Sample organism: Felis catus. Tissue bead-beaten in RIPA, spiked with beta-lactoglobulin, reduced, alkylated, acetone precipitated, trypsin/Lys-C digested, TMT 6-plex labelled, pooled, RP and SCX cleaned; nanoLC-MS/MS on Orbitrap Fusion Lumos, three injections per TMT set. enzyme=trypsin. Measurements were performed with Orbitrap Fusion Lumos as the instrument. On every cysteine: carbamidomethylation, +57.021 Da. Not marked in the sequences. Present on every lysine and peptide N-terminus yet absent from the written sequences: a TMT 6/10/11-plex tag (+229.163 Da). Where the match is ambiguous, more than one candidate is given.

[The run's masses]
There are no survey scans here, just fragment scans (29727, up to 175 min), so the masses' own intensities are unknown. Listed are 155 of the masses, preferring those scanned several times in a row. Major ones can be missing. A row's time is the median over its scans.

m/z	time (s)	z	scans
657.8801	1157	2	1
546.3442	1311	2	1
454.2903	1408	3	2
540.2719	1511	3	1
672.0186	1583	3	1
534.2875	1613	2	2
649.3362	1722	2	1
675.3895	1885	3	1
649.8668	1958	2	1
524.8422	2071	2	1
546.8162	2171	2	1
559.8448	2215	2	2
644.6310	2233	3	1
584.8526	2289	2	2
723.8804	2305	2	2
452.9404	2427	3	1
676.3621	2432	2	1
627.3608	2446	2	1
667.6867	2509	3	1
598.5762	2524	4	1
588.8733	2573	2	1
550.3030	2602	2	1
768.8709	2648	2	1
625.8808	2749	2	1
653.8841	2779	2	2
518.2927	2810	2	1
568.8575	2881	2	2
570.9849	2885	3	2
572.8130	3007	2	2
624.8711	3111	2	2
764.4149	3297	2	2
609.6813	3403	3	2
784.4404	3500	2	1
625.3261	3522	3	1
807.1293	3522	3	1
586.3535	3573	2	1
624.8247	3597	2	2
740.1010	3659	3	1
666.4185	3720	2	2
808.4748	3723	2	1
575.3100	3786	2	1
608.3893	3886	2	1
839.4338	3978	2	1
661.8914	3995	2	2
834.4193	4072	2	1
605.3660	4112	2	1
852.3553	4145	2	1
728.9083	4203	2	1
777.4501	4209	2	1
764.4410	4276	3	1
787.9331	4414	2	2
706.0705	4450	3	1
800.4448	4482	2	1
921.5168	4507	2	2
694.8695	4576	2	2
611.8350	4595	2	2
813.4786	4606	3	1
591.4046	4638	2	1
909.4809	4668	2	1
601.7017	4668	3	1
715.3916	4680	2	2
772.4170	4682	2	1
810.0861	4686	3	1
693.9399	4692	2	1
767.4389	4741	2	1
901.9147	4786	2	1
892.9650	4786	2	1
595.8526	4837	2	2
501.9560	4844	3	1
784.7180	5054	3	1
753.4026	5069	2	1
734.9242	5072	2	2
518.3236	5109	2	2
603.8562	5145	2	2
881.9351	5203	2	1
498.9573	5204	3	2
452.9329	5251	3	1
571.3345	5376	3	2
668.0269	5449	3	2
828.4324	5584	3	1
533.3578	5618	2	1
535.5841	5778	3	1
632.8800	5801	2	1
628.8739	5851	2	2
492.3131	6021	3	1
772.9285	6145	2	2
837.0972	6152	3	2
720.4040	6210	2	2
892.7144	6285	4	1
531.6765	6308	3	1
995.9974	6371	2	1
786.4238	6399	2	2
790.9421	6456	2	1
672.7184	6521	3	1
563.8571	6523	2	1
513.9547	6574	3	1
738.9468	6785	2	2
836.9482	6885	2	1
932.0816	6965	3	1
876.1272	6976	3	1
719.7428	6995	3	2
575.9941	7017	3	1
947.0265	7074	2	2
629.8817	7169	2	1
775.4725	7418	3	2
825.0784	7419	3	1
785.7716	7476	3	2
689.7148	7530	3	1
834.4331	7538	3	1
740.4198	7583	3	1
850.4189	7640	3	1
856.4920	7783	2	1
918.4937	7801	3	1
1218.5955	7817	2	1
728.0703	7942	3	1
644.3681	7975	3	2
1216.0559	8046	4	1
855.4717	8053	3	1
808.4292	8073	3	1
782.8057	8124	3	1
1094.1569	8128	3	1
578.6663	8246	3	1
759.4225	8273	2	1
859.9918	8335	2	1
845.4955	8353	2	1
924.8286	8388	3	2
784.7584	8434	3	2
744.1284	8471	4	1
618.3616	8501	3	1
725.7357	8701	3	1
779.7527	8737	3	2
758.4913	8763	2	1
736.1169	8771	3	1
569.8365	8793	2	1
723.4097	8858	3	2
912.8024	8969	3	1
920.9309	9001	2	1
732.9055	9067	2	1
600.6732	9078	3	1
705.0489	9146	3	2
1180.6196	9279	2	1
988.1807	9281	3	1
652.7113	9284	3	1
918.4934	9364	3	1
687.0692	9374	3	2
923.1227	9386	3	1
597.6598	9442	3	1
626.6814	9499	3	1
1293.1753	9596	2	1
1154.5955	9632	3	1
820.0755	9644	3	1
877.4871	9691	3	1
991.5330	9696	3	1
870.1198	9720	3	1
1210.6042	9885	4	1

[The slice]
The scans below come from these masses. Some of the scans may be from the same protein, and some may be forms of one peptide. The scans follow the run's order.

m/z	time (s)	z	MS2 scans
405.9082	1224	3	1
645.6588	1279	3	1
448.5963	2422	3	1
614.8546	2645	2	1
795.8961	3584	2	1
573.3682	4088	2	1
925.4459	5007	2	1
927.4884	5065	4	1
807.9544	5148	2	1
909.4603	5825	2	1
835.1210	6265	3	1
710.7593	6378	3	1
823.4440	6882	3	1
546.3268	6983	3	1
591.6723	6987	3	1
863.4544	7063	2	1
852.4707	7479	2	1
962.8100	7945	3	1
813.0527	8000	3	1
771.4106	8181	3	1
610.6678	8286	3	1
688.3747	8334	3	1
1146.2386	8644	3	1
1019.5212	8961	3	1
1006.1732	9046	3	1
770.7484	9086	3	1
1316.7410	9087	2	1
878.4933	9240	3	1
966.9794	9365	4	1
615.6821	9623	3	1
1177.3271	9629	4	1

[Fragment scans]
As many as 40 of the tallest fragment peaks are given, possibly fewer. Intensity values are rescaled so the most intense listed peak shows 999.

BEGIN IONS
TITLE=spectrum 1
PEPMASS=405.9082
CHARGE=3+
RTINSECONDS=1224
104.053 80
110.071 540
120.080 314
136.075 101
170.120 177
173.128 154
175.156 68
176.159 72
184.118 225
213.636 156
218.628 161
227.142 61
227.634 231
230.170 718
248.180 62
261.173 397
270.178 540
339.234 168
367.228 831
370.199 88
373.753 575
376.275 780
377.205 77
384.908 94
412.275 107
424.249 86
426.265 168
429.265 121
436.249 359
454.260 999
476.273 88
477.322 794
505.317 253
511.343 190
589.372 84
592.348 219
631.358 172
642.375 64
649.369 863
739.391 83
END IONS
Peak assignments: 376.275 = y1 +K, 477.322 = y2 +T, 592.348 = y3 +D, 649.369 = y4 +G, 367.228 = b1 +H, 184.118 = b1^2, 454.260 = b2 +S, 227.634 = b2^2, 739.391 = b5 +IGD, 370.199 = b5^2, 631.358 = y4-18, 436.249 = b2-18, 218.628 = b2-18^2, 339.234 = a1, 426.265 = a2, 110.071 = imm(H), 230.170 = intact tag
Top hit: HSIGDTK (confidence 0.99)
Source protein: glutaminase (GLS, A0ABI7ZHV7)

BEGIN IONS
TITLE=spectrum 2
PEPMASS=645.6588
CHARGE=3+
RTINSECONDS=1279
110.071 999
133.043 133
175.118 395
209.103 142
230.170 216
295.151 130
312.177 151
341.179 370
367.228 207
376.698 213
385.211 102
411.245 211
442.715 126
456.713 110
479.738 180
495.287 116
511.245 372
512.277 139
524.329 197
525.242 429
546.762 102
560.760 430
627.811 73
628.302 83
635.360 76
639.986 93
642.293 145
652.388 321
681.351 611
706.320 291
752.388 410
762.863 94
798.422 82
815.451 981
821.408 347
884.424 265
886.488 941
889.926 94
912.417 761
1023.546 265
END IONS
Peak assignments: 175.118 = y1 +R, 312.177 = y2 +H, 411.245 = y3 +V, 524.329 = y4 +I, 652.388 = y5 +Q, 815.451 = y6 +Y, 886.488 = y7 +A, 1023.546 = y8 +H, 512.277 = y8^2, 627.811 = y10^2 +AC, 367.228 = b1 +H, 495.287 = b2 +Q, 681.351 = b4 +AD, 341.179 = b4^2, 752.388 = b5 +A, 376.698 = b5^2, 912.417 = b6 +C, 456.713 = b6^2, 525.242 = b7^2 +H, 560.760 = b8^2 +A, 642.293 = b9^2 +Y, 706.320 = b10^2 +Q, 762.863 = b11^2 +I, 295.151 = y2-17, 635.360 = y5-17, 798.422 = y6-17, 884.424 = a6, 639.986 = prec-17^3, 209.103 = int. HA, 110.071 = imm(H), 133.043 = imm(C(cam)), 230.170 = intact tag
Top hit: HQADACHAYQIVHR (confidence 0.99)
Source protein: Legumain (LGMN, A0ABI7XKC3)

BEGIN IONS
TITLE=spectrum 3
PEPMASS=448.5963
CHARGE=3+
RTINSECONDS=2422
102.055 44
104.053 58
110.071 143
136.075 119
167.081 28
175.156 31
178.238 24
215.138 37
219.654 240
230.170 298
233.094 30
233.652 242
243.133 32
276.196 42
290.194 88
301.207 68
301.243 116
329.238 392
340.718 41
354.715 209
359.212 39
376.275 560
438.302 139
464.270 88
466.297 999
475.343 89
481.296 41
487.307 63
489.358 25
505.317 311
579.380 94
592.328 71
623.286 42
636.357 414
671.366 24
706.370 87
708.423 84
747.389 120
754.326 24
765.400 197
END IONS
Peak assignments: 376.275 = y1 +K, 505.317 = y2 +E, 636.357 = y3 +M, 765.400 = y4 +E, 329.238 = b1 +V, 466.297 = b2 +H, 233.652 = b2^2, 579.380 = b3 +L, 290.194 = b3^2, 708.423 = b4 +E, 354.715 = b4^2, 487.307 = y2-18, 747.389 = y4-18, 301.243 = a1, 438.302 = a2, 215.138 = int. LE-28, 243.133 = int. LE, 102.055 = imm(E), 104.053 = imm(M), 110.071 = imm(H), 230.170 = intact tag
Top hit: VHLEMEK (confidence 0.99)
Source protein: phytanoyl-CoA dioxygenase (PHYH, A0ABI7XLN2)

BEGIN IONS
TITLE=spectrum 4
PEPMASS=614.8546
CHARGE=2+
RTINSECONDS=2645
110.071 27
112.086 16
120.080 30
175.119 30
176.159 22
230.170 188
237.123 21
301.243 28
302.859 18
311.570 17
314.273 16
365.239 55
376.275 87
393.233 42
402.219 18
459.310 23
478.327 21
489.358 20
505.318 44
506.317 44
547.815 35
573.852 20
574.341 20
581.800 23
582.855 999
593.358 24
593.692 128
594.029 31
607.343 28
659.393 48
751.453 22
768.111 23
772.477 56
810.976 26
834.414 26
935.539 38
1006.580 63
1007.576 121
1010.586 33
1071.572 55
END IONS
Peak assignments: none
Top hit: unidentified

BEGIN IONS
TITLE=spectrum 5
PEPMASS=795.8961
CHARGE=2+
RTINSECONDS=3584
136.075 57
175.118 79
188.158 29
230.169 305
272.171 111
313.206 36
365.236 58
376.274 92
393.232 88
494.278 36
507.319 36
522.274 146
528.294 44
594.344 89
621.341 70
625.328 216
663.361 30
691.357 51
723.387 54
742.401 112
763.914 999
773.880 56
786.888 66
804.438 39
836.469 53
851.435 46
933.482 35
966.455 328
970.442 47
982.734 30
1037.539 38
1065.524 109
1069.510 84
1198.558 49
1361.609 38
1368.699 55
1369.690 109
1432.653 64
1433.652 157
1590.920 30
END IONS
Peak assignments: 175.118 = y1 +R, 625.328 = y5, 970.442 = y8 +TED, 1069.510 = y9 +V, 1198.558 = y10 +E, 393.232 = b1 +Y, 522.274 = b2 +E, 621.341 = b3 +V, 851.435 = b5 +TE, 966.455 = b6 +D, 1065.524 = b7 +V, 365.236 = a1, 494.278 = a2, 786.888 = prec-18^2, 136.075 = imm(Y), 230.169 = intact tag
Top hit: YEVTEDVYTSR (confidence 0.99)
Source protein: Adaptor protein, phosphotyrosine interacting with PH domain and leucine zipper 1 (APPL1, A0ABI7ZPM7)

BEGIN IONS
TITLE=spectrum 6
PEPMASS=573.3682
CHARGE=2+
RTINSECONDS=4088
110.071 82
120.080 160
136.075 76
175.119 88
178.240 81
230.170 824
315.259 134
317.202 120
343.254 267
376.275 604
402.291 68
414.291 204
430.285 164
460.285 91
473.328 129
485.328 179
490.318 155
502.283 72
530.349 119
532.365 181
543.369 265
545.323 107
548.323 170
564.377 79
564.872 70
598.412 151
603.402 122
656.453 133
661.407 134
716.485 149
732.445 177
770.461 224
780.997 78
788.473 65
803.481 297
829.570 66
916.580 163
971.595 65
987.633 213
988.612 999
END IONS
Peak assignments: 376.275 = y1 +K, 532.365 = y3 +GV, 661.407 = y4 +E, 732.445 = y5 +A, 803.481 = y6 +A, 343.254 = b1 +L, 414.291 = b2 +A, 485.328 = b3 +A, 770.461 = b6 +EGV, 315.259 = a1, 230.170 = intact tag
Top hit: LAAEGVK (confidence 0.98)
Source protein: Sulfatase N-terminal domain-containing protein (ARSJ, A0ABI7XF74)

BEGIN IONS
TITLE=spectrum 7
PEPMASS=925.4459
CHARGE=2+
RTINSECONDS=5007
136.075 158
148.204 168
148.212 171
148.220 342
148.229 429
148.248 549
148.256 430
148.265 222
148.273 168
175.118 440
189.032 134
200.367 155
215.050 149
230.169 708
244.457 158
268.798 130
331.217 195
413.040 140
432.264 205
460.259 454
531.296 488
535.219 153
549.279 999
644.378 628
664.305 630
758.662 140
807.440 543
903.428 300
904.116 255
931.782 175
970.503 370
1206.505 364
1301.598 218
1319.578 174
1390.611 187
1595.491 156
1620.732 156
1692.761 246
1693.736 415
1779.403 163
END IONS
Peak assignments: 175.118 = y1 +R, 549.279 = y5, 664.305 = y6 +D, 1206.505 = y10, 1319.578 = y11 +L, 1390.611 = y12 +A, 331.217 = b1 +T, 460.259 = b2 +E, 531.296 = b3 +A, 644.378 = b4 +L, 807.440 = b5 +Y, 970.503 = b6 +Y, 1301.598 = b9 +TDD, 432.264 = a2, 136.075 = imm(Y), 230.169 = intact tag
Top hit: TEALYYTDDTAMAR (confidence 0.99)
Source protein: ADP-ribosylhydrolase ARH3 (ADPRS, A0ABI7ZRU0)

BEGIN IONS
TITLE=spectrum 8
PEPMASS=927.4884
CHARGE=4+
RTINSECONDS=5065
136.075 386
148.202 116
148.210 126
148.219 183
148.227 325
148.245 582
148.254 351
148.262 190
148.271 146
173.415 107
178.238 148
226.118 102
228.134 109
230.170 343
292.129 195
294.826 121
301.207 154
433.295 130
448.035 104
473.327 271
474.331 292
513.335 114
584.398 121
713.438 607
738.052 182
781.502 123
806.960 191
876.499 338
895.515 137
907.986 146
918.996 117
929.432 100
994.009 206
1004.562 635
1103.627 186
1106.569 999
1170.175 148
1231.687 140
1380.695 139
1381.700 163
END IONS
Peak assignments: 513.335 = y2 +HK, 806.960 = y10^2, 907.986 = y12^2 +SD, 994.009 = y14^2 +GD, 1106.569 = y16^2 +PQ, 738.052 = y16^3, 584.398 = b3 +ILQ, 713.438 = b4 +E, 876.499 = b5 +Y, 1004.562 = b6 +Q, 1103.627 = b7 +V, 1231.687 = b8 +Q, 226.118 = int. PQ, 228.134 = int. QV, 292.129 = int. YQ, 136.075 = imm(Y), 230.170 = intact tag
Top hit: ILQEYQVQYTPQGDSDNGKENQTVHK (confidence 0.90)
Source protein: glutaminase (GLS, A0ABI7ZHV7)

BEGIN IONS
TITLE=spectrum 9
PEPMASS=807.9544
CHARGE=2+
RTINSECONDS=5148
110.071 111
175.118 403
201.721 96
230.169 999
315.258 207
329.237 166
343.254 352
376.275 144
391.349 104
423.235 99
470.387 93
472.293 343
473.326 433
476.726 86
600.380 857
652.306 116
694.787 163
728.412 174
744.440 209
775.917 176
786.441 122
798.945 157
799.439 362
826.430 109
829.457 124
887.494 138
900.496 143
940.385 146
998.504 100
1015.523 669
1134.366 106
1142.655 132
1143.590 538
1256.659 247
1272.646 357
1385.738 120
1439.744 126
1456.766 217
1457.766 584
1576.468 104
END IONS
Peak assignments: 175.118 = y1 +R, 600.380 = y5, 786.441 = y7 +AD, 887.494 = y8 +T, 1272.646 = y11 +EQQ, 343.254 = b1 +I, 472.293 = b2 +E, 728.412 = b4 +QQ, 829.457 = b5 +T, 900.496 = b6 +A, 1015.523 = b7 +D, 1143.590 = b8 +Q, 1256.659 = b9 +L, 998.504 = b7-17, 315.258 = a1, 798.945 = prec-18^2, 799.439 = prec-17^2, 230.169 = intact tag
Top hit: IEQQTADQLLAR (confidence 0.99)
Source protein: Laminin subunit gamma 1 (LAMC1, A0ABI7WDT1)

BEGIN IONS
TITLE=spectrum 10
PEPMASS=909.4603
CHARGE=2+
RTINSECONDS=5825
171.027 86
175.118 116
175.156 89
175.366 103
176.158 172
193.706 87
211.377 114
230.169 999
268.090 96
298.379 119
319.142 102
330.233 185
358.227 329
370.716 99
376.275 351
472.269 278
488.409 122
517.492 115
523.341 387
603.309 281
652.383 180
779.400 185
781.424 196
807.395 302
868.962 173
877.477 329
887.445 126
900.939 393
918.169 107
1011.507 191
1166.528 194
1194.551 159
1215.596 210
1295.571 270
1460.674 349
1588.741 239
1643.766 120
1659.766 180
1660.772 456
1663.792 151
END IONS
Peak assignments: 376.275 = y1 +K, 523.341 = y2 +F, 652.383 = y3 +E, 781.424 = y4 +E, 1011.507 = y6 +TE, 1215.596 = y8 +GF, 1460.674 = y10 +NM, 358.227 = b1 +Q, 472.269 = b2 +N, 603.309 = b3 +M, 807.395 = b5 +GF, 1166.528 = b8 +TEE, 1295.571 = b9 +E, 330.233 = a1, 779.400 = a5, 900.939 = prec-17^2, 230.169 = intact tag
Top hit: QNMGFTEEEFK (confidence 0.99)
Source protein: Adenosine deaminase (ADA, A0ABI7YI20)

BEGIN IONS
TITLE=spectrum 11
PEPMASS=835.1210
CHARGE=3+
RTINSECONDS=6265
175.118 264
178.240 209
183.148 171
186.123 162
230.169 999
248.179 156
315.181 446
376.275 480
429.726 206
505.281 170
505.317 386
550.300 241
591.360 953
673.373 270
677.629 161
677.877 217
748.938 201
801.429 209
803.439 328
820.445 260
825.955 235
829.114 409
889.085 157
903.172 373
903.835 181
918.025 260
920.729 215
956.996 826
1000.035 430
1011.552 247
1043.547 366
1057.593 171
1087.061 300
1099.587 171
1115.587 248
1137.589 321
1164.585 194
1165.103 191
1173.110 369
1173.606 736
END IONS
Peak assignments: 175.118 = y1 +R, 591.360 = y5, 803.439 = y7 +PD, 1000.035 = y20^2, 1043.547 = y21^2 +S, 1087.061 = y22^2 +S, 505.281 = b3 +TSS, 673.373 = b5 +PA, 801.429 = b6 +Q, 956.996 = b18^2, 1115.587 = b21^2 +LGF, 1165.103 = b22^2 +V, 829.114 = prec-18^3, 230.169 = intact tag
Top hit: TSSPAQGAGTSVSALRPDLGFVR (confidence 0.90)
Source protein: Plasmolipin (PLLP, A0ABI7VYJ0)

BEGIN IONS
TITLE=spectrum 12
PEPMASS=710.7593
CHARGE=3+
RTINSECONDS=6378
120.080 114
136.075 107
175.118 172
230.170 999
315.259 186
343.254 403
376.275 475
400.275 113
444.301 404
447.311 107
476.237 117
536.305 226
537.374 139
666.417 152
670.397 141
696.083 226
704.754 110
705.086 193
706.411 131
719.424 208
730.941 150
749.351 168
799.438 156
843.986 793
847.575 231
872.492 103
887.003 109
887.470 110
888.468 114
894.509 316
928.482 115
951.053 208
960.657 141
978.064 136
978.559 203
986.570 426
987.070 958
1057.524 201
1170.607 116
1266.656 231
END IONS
Peak assignments: 376.275 = y1 +K, 847.575 = y3 +NK, 960.657 = y4 +L, 537.374 = y5^2 +I, 666.417 = y7^2 +EE, 730.941 = y8^2 +E, 843.986 = y10^2 +PE, 894.509 = y11^2 +T, 343.254 = b1 +L, 444.301 = b2 +T, 670.397 = b4 +PE, 799.438 = b5 +E, 928.482 = b6 +E, 1057.524 = b7 +E, 1170.607 = b8 +I, 315.259 = a1, 704.754 = prec-18^3, 705.086 = prec-17^3, 230.170 = intact tag
Top hit: LTPEEEEILNKK (confidence 0.99)
Source protein: 40S ribosomal protein S8 (RPS8, A0ABI7ZRW0)

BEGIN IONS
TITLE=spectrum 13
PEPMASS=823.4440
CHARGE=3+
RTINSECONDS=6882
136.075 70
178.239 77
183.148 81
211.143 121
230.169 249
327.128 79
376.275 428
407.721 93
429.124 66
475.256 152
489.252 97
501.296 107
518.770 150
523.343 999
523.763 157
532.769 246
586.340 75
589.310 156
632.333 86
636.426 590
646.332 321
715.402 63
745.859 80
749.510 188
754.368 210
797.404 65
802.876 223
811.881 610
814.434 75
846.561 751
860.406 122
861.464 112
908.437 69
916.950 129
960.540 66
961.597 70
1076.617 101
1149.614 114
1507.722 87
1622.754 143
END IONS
Peak assignments: 376.275 = y1 +K, 523.343 = y2 +F, 636.426 = y3 +I, 749.510 = y4 +L, 846.561 = y5 +P, 961.597 = y6 +D, 1076.617 = y7 +D, 501.296 = b2 +RD, 814.434 = b5 +QAN, 407.721 = b5^2, 489.252 = b6^2 +Y, 532.769 = b7^2 +S, 589.310 = b8^2 +L, 646.332 = b9^2 +N, 1507.722 = b11 +TD, 754.368 = b11^2, 1622.754 = b12 +D, 811.881 = b12^2, 860.406 = b13^2 +P, 916.950 = b14^2 +L, 797.404 = b5-17, 523.763 = b7-18^2, 745.859 = b11-17^2, 802.876 = b12-18^2, 908.437 = b14-17^2, 183.148 = int. PL-28, 211.143 = int. PL, 136.075 = imm(Y), 230.169 = intact tag
Top hit: RDQANYSLNTDDPLIFK (confidence 0.99)
Source protein: Adenosine deaminase (ADA, A0ABI7YI20)

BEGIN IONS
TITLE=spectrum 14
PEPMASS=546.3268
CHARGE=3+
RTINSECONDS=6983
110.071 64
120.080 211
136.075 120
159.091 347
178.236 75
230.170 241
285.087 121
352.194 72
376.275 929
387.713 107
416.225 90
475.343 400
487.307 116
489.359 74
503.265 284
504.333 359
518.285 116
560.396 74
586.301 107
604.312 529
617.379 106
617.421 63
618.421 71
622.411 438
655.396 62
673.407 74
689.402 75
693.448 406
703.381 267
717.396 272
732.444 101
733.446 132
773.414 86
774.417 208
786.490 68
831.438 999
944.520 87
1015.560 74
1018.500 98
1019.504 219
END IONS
Peak assignments: 376.275 = y1 +K, 475.343 = y2 +V, 622.411 = y3 +F, 693.448 = y4 +A, 503.265 = b3 +GTD, 604.312 = b4 +T, 703.381 = b5 +V, 774.417 = b6 +A, 831.438 = b7 +G, 944.520 = b8 +I, 1015.560 = b9 +A, 586.301 = b4-18, 120.080 = imm(F), 230.170 = intact tag
Top hit: GTDTVAGIAFVK (confidence 0.99)
Source protein: Nicotinamide phosphoribosyltransferase (NAMPT, A0ABI7XB65)

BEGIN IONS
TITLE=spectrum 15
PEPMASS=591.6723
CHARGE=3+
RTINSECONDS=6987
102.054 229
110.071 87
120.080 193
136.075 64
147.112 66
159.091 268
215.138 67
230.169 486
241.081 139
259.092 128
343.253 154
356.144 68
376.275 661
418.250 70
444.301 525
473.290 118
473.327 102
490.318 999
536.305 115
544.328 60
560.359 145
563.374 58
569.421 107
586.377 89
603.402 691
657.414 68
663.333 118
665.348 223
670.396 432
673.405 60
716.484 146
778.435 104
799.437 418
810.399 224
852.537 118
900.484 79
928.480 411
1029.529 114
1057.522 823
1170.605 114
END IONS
Against scan 12, the neutral mass is about 357.26 Da lighter. Recurring here: scan 12's b1, b2, b4, b5, b6, b7, b8 and y1. Moved by the same mass: scan 12's y3 to 490.318 (y2 here), y4 to 603.402 (y3 here).
Peak assignments: 376.275 = y1 +K, 490.318 = y2 +N, 603.402 = y3 +L, 716.484 = y4 +I, 343.253 = b1 +L, 444.301 = b2 +T, 670.396 = b4 +PE, 799.437 = b5 +E, 928.480 = b6 +E, 1057.522 = b7 +E, 1170.605 = b8 +I, 473.290 = y2-17, 586.377 = y3-17, 900.484 = a6, 1029.529 = a7, 241.081 = int. EE-18, 259.092 = int. EE, 356.144 = int. PEE, 102.054 = imm(E), 230.169 = intact tag
Top hit: LTPEEEEILNK (confidence 0.99)
Source protein: 40S ribosomal protein S8 (RPS8, A0ABI7ZRW0)

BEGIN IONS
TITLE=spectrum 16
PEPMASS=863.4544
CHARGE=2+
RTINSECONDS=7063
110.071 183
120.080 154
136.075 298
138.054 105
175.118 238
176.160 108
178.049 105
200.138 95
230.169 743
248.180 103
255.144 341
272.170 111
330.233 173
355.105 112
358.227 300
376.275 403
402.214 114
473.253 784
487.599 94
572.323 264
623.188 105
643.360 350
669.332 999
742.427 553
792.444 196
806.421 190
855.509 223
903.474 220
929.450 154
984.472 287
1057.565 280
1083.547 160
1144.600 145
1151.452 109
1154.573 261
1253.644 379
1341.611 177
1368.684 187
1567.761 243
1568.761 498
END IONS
Peak assignments: 175.118 = y1 +R, 272.170 = y2 +P, 669.332 = y5 +SYF, 984.472 = y8 +ISD, 1083.547 = y9 +V, 1154.573 = y10 +A, 1253.644 = y11 +V, 1368.684 = y12 +D, 358.227 = b1 +Q, 473.253 = b2 +D, 572.323 = b3 +V, 643.360 = b4 +A, 742.427 = b5 +V, 855.509 = b6 +I, 1057.565 = b8 +SD, 1144.600 = b9 +S, 255.144 = y2-17, 402.214 = y3-17, 330.233 = a1, 120.080 = imm(F), 136.075 = imm(Y), 230.169 = intact tag
Top hit: QDVAVISDSYFPR (confidence 0.99)
Source protein: Laminin subunit gamma 1 (LAMC1, A0ABI7WDT1)

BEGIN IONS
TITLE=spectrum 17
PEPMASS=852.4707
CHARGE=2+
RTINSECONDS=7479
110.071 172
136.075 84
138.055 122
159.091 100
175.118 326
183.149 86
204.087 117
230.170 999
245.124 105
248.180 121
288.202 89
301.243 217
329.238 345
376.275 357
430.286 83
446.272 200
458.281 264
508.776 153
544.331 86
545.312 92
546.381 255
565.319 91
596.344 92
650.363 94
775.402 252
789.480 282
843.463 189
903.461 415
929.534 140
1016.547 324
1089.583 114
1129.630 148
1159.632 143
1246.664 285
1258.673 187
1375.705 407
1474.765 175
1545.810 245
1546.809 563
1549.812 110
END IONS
Peak assignments: 175.118 = y1 +R, 446.272 = y4 +IAS, 929.534 = y8, 1159.632 = y10 +TE, 1246.664 = y11 +S, 1375.705 = y12 +E, 329.238 = b1 +V, 458.281 = b2 +E, 545.312 = b3 +S, 775.402 = b5 +TE, 903.461 = b6 +Q, 1016.547 = b7 +L, 1129.630 = b8 +I, 1258.673 = b9 +E, 245.124 = y2-17, 301.243 = a1, 430.286 = a2, 843.463 = prec-18^2, 230.170 = intact tag
Top hit: VESTEQLIEIASR (confidence 0.99)
Source protein: Laminin subunit gamma 1 (LAMC1, A0ABI7WDT1)

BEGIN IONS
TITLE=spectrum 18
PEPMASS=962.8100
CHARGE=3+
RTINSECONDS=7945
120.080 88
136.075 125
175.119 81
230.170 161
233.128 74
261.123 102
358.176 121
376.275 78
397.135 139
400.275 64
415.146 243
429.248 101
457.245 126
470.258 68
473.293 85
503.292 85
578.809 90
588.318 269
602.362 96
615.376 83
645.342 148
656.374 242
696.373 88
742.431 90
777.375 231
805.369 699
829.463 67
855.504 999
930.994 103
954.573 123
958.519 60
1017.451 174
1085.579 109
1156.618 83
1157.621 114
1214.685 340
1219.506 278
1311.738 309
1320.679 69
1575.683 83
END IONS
Peak assignments: 175.119 = y1 +R, 503.292 = y5, 602.362 = y6 +V, 855.504 = y9 +PGV, 954.573 = y10 +V, 1214.685 = y12 +PY, 1311.738 = y13 +P, 656.374 = y13^2, 473.293 = b3 +GSV, 588.318 = b4 +D, 645.342 = b5 +G, 805.369 = b6 +C, 1017.451 = b8 +PD, 1219.506 = b10 +SD, 1575.683 = b13 +LEN, 429.248 = y4-17, 777.375 = a6, 233.128 = int. PY-28, 261.123 = int. PY, 358.176 = int. PPY, 415.146 = int. PDSD, 457.245 = int. PPYV, 136.075 = imm(Y), 230.170 = intact tag
Top hit: GSVDGCPDSDLENPPYVPGVVGGTLR (confidence 0.99)
Source protein: Lysosomal alpha-glucosidase (GAA, A0ABI7Z3L8)

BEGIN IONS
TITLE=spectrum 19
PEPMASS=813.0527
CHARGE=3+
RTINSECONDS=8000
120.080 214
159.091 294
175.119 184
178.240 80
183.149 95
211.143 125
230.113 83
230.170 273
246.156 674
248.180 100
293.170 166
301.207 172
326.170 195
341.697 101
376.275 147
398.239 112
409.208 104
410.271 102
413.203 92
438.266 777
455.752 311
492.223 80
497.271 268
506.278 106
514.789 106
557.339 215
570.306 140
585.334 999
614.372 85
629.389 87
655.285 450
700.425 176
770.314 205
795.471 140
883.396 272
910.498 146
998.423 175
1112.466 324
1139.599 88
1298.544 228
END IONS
Peak assignments: 175.119 = y1 +R, 246.156 = y2 +A, 492.223 = y4 +MD, 655.285 = y5 +Y, 770.314 = y6 +D, 883.396 = y7 +L, 998.423 = y8 +D, 1112.466 = y9 +N, 1298.544 = y10 +W, 301.207 = b1 +A, 438.266 = b2 +H, 585.334 = b3 +F, 293.170 = b3^2, 341.697 = b4^2 +P, 795.471 = b5 +L, 398.239 = b5^2, 910.498 = b6 +D, 455.752 = b6^2, 506.278 = b7^2 +T, 1139.599 = b8 +Q, 570.306 = b8^2, 497.271 = b7-18^2, 410.271 = a2, 557.339 = a3, 183.149 = int. PL-28, 211.143 = int. PL, 230.113 = int. TQ, 326.170 = int. PLD, 120.080 = imm(F), 159.091 = imm(W), 230.170 = intact tag
Top hit: AHFPLDTQWNDLDYMDAR (confidence 0.99)
Source protein: Lysosomal alpha-glucosidase (GAA, A0ABI7Z3L8)

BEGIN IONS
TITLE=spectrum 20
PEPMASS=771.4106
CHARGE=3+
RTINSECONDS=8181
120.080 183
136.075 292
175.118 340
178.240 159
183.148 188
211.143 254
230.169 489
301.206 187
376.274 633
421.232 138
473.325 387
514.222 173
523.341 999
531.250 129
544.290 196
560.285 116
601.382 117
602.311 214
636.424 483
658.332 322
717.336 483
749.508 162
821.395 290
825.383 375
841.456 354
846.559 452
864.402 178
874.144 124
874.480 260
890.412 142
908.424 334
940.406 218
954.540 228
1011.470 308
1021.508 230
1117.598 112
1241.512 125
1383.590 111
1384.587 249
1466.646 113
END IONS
Relative to scan 13, the neutral mass is about 156.10 Da lighter. Recurring here: scan 13's y1, y2, y3, y4 and y5. Shifted by that mass: scan 13's b5 to 658.332 (b4 here), b12 to 1466.646 (b11 here).
Peak assignments: 376.274 = y1 +K, 523.341 = y2 +F, 636.424 = y3 +I, 749.508 = y4 +L, 846.559 = y5 +P, 544.290 = b3 +DQA, 658.332 = b4 +N, 821.395 = b5 +Y, 908.424 = b6 +S, 1021.508 = b7 +L, 1466.646 = b11, 890.412 = b6-18, 183.148 = int. PL-28, 211.143 = int. PL, 120.080 = imm(F), 136.075 = imm(Y), 230.169 = intact tag
Top hit: DQANYSLNTDDPLIFK (confidence 0.99)
Source protein: Adenosine deaminase (ADA, A0ABI7YI20)
Probable second peptide in the scan: AWDDFFPGSDR (2+), giving 175.118 = y1, 531.250 = y5, 602.311 = b3, 717.336 = b4, 825.383 = y7, 864.402 = b5, 940.406 = y8, 1011.470 = b6, 1241.512 = y10

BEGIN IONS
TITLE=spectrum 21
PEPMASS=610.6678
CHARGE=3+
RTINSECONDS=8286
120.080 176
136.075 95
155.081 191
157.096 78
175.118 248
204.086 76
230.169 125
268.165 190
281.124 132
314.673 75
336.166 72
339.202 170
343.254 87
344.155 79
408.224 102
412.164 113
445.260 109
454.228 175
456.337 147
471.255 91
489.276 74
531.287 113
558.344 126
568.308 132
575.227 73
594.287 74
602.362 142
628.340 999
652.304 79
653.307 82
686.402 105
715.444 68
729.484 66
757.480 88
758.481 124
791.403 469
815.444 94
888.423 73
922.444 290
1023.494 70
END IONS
Peak assignments: 175.118 = y1 +R, 489.276 = y4 +SNL, 602.362 = y5 +L, 715.444 = y6 +I, 445.260 = b2 +NT, 558.344 = b3 +L, 686.402 = b4 +Q, 815.444 = b5 +E, 230.169 = intact tag
Top hit: NTLQEANDILSNLR (confidence 0.99)
Source protein: Laminin subunit gamma 1 (LAMC1, A0ABI7WDT1)

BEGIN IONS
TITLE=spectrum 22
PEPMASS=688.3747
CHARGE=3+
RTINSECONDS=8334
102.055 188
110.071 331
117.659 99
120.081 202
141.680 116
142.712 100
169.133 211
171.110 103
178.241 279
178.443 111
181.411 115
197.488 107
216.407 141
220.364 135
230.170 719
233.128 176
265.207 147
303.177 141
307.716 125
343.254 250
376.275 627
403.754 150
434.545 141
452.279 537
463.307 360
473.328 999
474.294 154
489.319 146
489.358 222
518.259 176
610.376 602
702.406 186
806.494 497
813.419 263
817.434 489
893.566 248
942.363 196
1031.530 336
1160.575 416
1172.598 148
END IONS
Peak assignments: 376.275 = y1 +K, 463.307 = y2 +S, 610.376 = y3 +F, 806.494 = y5 +PV, 403.754 = y5^2, 452.279 = y6^2 +P, 343.254 = b1 +I, 474.294 = b2 +M, 702.406 = b4 +VE, 817.434 = b5 +D, 1031.530 = b7 +VD, 1160.575 = b8 +E, 102.055 = imm(E), 120.081 = imm(F), 230.170 = intact tag
Top hit: IMVEDVDEPPVFSK (confidence 0.99)
Source protein: Cadherin-6 (CDH6, A0ABI7ZUF8)

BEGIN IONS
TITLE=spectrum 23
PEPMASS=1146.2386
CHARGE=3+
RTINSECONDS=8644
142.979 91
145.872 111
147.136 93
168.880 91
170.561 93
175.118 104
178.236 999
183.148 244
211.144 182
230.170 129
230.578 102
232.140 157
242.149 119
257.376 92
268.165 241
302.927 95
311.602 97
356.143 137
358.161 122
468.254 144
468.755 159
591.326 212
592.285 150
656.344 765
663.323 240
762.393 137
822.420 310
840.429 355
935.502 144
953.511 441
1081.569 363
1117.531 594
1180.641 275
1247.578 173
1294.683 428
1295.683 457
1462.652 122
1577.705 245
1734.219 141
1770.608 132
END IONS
Peak assignments: 175.118 = y1 +R, 232.140 = y2 +G, 592.285 = y5 +TCV, 663.323 = y6 +A, 762.393 = y7 +V, 1117.531 = y10 +PEE, 1462.652 = y13 +SEE, 656.344 = b4, 840.429 = b6 +PS, 953.511 = b7 +I, 1081.569 = b8 +Q, 1180.641 = b9 +V, 1294.683 = b10 +N, 822.420 = b6-18, 935.502 = b7-18, 183.148 = int. PL-28, 211.144 = int. PL, 242.149 = int. IQ, 268.165 = int. PLG, 356.143 = int. PEE, 358.161 = int. EEV, 230.170 = intact tag, 1295.683 = b10 iso1
Top hit: APEEPSIQVNPLGISVNSEEPEEVATCVGR (confidence 0.90)
Source protein: Melanoma cell adhesion molecule (MCAM, A0ABI7YRR8)

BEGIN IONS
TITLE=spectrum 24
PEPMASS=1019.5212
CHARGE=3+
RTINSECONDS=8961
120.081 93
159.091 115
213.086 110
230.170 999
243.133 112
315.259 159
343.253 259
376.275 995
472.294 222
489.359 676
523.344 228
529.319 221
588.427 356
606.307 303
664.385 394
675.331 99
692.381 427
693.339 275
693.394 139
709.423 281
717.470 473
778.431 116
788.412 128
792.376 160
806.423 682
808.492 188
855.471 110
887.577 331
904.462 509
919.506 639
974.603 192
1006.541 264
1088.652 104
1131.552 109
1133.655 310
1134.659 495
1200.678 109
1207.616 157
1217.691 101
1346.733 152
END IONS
Peak assignments: 376.275 = y1 +K, 489.359 = y2 +L, 588.427 = y3 +V, 717.470 = y4 +E, 887.577 = y6 +GI, 974.603 = y7 +S, 1088.652 = y8 +N, 1217.691 = y9 +E, 606.307 = b3 +NFD, 693.339 = b4 +S, 806.423 = b5 +I, 919.506 = b6 +I, 1006.541 = b7 +S, 1207.616 = b9 +SN, 675.331 = b4-18, 788.412 = b5-18, 778.431 = a5, 243.133 = int. EL, 120.081 = imm(F), 230.170 = intact tag
Top hit: NFDSIISSNCTEELENSGIEVLK (confidence 0.99)
Source protein: Glutathione-disulfide reductase (A0ABI7YTM7)

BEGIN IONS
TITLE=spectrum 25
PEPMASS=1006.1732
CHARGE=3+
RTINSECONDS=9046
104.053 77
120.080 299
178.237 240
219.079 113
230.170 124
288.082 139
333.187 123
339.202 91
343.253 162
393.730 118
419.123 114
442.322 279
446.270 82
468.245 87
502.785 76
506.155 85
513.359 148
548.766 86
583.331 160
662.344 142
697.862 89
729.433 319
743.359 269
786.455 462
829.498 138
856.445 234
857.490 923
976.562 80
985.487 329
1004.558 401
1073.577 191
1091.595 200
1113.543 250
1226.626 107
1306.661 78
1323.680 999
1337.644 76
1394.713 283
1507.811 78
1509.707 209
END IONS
Peak assignments: 333.187 = y3 +ASR, 446.270 = y4 +L, 583.331 = y5 +H, 743.359 = y6 +C, 856.445 = y7 +I, 985.487 = y8 +E, 1113.543 = y9 +Q, 1226.626 = y10 +L, 1323.680 = y11 +P, 662.344 = y11^2, 1394.713 = y12 +A, 697.862 = y12^2, 1507.811 = y13 +I, 343.253 = b1 +L, 442.322 = b2 +V, 513.359 = b3 +A, 729.433 = b5 +TD, 786.455 = b6 +G, 857.490 = b7 +A, 1004.558 = b8 +F, 1091.595 = b9 +S, 1509.707 = b13, 548.766 = y9-17^2, 1306.661 = y11-17, 1073.577 = b9-18, 829.498 = a7, 976.562 = a8, 219.079 = int. SM, 288.082 = int. DGD, 339.202 = int. PLQ, 419.123 = int. MDGD, 468.245 = int. PLQE, 104.053 = imm(M), 120.080 = imm(F), 230.170 = intact tag
Top hit: LVATDGAFSMDGDIAPLQEICHLASR (confidence 0.99)
Source protein: Aminotransferase class I/classII large domain-containing protein (GCAT, A0ABI8A3Y7)

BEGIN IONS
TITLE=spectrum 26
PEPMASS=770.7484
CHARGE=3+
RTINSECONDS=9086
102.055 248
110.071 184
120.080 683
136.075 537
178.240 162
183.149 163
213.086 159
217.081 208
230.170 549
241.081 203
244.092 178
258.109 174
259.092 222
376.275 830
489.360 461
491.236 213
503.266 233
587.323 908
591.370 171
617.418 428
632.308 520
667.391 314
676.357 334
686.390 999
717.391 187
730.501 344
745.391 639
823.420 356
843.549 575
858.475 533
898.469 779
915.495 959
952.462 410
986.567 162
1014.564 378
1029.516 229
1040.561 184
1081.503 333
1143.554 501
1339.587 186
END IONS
Peak assignments: 376.275 = y1 +K, 489.360 = y2 +L, 617.418 = y3 +Q, 730.501 = y4 +L, 676.357 = b4, 823.420 = b5 +F, 952.462 = b6 +E, 1081.503 = b7 +E, 1339.587 = b9 +EE, 102.055 = imm(E), 120.080 = imm(F), 230.170 = intact tag
Top hit: VDMTFEEEEQLLQLK (confidence 0.99)
Source protein: peptidylprolyl isomerase (FKBP8, A0ABI8AP23)

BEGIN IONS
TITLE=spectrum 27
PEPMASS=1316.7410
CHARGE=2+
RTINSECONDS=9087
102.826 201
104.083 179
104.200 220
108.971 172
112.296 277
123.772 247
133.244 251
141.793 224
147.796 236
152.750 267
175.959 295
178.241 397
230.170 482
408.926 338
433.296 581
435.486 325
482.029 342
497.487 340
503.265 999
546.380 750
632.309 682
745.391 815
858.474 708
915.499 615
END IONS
Peak assignments: 433.296 = y2 +GK, 546.380 = y3 +L, 503.265 = b3 +GTD, 632.309 = b4 +E, 745.391 = b5 +L, 858.474 = b6 +L, 915.499 = b7 +G, 230.170 = intact tag
Top hit: GTDELLGVTDQVTIINSTLGK (confidence 0.90)
Source protein: Aminotransferase class I/classII large domain-containing protein (GCAT, A0ABI8A3Y7)

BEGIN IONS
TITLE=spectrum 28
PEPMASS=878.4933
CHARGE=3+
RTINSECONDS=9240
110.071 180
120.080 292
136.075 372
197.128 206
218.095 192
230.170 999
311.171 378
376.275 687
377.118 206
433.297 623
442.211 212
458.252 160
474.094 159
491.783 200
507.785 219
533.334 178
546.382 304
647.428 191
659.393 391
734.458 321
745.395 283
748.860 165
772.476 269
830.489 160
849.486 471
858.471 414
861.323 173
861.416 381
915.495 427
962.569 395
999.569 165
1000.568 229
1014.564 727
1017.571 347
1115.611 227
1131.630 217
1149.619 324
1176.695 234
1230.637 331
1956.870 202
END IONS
Against scan 27, the neutral mass is about 0.99 Da heavier. Recurring here: scan 27's b5, b6, b7, y2 and y3.
Peak assignments: 376.275 = y1 +K, 433.297 = y2 +G, 546.382 = y3 +L, 647.428 = y4 +T, 734.458 = y5 +S, 849.486 = y6 +N[+0.9840], 962.569 = y7 +I, 1176.695 = y9 +TI, 745.395 = b5, 858.471 = b6 +L, 915.495 = b7 +G, 1014.564 = b8 +V, 1115.611 = b9 +T, 1230.637 = b10 +D, 230.170 = intact tag
Top hit: GTDELLGVTDQVTIIN[+0.9840]STLGK (confidence 0.99)
Source protein: Aminotransferase class I/classII large domain-containing protein (GCAT, A0ABI8A3Y7)

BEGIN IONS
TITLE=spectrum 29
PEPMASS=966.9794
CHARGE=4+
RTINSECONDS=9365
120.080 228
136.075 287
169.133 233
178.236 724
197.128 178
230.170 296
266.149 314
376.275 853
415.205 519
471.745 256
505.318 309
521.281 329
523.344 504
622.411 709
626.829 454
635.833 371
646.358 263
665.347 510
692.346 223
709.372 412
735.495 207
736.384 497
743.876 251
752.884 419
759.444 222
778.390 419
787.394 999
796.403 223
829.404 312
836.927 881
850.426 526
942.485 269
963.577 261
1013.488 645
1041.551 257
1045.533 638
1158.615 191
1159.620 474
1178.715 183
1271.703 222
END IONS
Peak assignments: 376.275 = y1 +K, 505.318 = y2 +E, 665.347 = y3 +C, 736.384 = y4 +A, 850.426 = y5 +N, 1013.488 = y6 +Y, 692.346 = b4, 829.404 = b5 +H, 415.205 = b5^2, 942.485 = b6 +I, 471.745 = b6^2, 1041.551 = b7 +V, 521.281 = b7^2, 635.833 = b9^2 +TQ, 709.372 = b10^2 +F, 752.884 = b11^2 +S, 796.403 = b12^2 +S, 626.829 = b9-18^2, 743.876 = b11-18^2, 787.394 = b12-18^2, 836.927 = b13-18^2, 169.133 = int. VP-28, 197.128 = int. VP, 120.080 = imm(F), 136.075 = imm(Y), 230.170 = intact tag
Top hit: DAFEHIVTQFSSVPVSVVSDSYDIYNACEK (confidence 0.90)
Source protein: Nicotinamide phosphoribosyltransferase (NAMPT, A0ABI7XB65)

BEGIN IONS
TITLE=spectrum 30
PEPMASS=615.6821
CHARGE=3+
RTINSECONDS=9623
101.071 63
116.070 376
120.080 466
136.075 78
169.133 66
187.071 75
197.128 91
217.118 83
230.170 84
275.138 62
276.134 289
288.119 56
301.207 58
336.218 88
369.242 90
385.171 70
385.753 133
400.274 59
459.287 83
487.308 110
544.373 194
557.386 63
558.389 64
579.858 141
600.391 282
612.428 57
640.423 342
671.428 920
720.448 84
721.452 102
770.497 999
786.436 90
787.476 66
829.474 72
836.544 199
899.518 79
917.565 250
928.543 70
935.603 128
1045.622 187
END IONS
Peak assignments: 116.070 = y1 +P, 217.118 = y2 +T, 301.207 = b1 +A, 400.274 = b2 +V, 487.308 = b3 +S, 600.391 = b4 +L, 671.428 = b5 +A, 770.497 = b6 +V, 917.565 = b7 +F, 1045.622 = b8 +Q, 385.171 = y4-18, 187.071 = int. GE, 276.134 = int. FQ, 288.119 = int. GET, 101.071 = imm(Q), 120.080 = imm(F), 230.170 = intact tag
Top hit: AVSLAVFQLAGGVGETP (confidence 0.99)
Source protein: Phosphoacetylglucosamine mutase (PGM3, A0ABI7XB34)

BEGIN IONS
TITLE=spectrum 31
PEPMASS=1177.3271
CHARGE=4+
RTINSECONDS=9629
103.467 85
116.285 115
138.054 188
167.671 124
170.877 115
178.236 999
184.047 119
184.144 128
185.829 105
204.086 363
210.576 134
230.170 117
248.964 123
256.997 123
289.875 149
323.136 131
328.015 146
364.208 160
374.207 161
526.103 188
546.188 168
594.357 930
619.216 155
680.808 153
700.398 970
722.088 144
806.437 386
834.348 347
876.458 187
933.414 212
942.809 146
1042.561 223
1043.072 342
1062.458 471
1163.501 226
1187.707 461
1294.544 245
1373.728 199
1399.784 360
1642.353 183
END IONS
Peak assignments: 1187.707 = y8, 594.357 = y8^2, 1399.784 = y10 +PD, 700.398 = y10^2, 806.437 = y12^2 +PD, 1042.561 = y16^2, 834.348 = b5, 933.414 = b6 +V, 1062.458 = b7 +E, 1163.501 = b8 +T, 1294.544 = b9 +M, 374.207 = int. PLY, 230.170 = intact tag, 1043.072 = y16^2 iso1
Top hit: EMDNDVETMQQTIEDLEVASDPLYVPDPDPTKFPVNR (confidence 0.90)
Source protein: Adaptor protein, phosphotyrosine interacting with PH domain and leucine zipper 1 (APPL1, A0ABI7ZPM7)

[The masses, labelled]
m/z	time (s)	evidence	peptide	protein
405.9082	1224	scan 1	HSIGDTK	GLS
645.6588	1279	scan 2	HQADACHAYQIVHR	LGMN
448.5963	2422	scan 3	VHLEMEK	PHYH
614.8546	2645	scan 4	unknown	-
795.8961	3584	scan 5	YEVTEDVYTSR	APPL1
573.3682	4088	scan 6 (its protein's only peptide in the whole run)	LAAEGVK	ARSJ (rests on one peptide)
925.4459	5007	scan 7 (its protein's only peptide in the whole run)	TEALYYTDDTAMAR	ADPRS (rests on one peptide)
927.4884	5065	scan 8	ILQEYQVQYTPQGDSDNGKENQTVHK	GLS
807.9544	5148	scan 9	IEQQTADQLLAR	LAMC1
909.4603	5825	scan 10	QNMGFTEEEFK	ADA
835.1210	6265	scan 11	TSSPAQGAGTSVSALRPDLGFVR	PLLP
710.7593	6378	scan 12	LTPEEEEILNKK	RPS8
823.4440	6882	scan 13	RDQANYSLNTDDPLIFK	ADA
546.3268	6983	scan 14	GTDTVAGIAFVK	NAMPT
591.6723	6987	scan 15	LTPEEEEILNK	RPS8
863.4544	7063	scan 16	QDVAVISDSYFPR	LAMC1
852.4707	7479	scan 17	VESTEQLIEIASR	LAMC1
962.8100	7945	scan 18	GSVDGCPDSDLENPPYVPGVVGGTLR	GAA
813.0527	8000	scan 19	AHFPLDTQWNDLDYMDAR	GAA
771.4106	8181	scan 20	DQANYSLNTDDPLIFK	ADA
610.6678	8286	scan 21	NTLQEANDILSNLR	LAMC1
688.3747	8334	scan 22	IMVEDVDEPPVFSK	CDH6
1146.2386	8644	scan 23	APEEPSIQVNPLGISVNSEEPEEVATCVGR	MCAM
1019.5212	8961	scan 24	NFDSIISSNCTEELENSGIEVLK	Glutathione-disulfide reductase (A0ABI7YTM7)
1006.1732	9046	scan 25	LVATDGAFSMDGDIAPLQEICHLASR	GCAT
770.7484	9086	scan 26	VDMTFEEEEQLLQLK	FKBP8
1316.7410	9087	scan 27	GTDELLGVTDQVTIINSTLGK	GCAT
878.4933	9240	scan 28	GTDELLGVTDQVTIIN[+0.9840]STLGK	GCAT
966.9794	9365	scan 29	DAFEHIVTQFSSVPVSVVSDSYDIYNACEK	NAMPT
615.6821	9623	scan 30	AVSLAVFQLAGGVGETP	PGM3
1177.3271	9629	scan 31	EMDNDVETMQQTIEDLEVASDPLYVPDPDPTKFPVNR	APPL1

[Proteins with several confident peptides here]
- Scans 1 and 8: 2 peptides of glutaminase (GLS, A0ABI7ZHV7). These scans cover residues 276-282 and 641-666 of its 672 residues.
- Scans 5 and 31: 2 peptides of Adaptor protein, phosphotyrosine interacting with PH domain and leucine zipper 1 (APPL1, A0ABI7ZPM7). These scans cover residues 161-171 and 239-275 of its 725 residues.
- Scans 9, 16, 17 and 21: 4 peptides of Laminin subunit gamma 1 (LAMC1, A0ABI7WDT1). These scans cover residues 511-523, 1104-1116, 1296-1307 and 1324-1337 of its 1575 residues.
- Scans 10, 13 and 20: 3 peptides of Adenosine deaminase (ADA, A0ABI7YI20). These scans cover residues 285-301 and 313-323 of its 363 residues.
- Scans 12 and 15: 2 peptides of 40S ribosomal protein S8 (RPS8, A0ABI7ZRW0). These scans cover residues 129-140 of its 208 residues.
- Scans 14 and 29: 2 peptides of Nicotinamide phosphoribosyltransferase (NAMPT, A0ABI7XB65). These scans cover residues 242-253 and 285-314 of its 516 residues.
- Scans 18 and 19: 2 peptides of Lysosomal alpha-glucosidase (GAA, A0ABI7Z3L8). These scans cover residues 394-411 and 528-553 of its 1002 residues.
- Scans 25, 27 and 28: 2 peptides of Aminotransferase class I/classII large domain-containing protein (GCAT, A0ABI8A3Y7). These scans cover residues 198-223 and 245-265 of its 419 residues.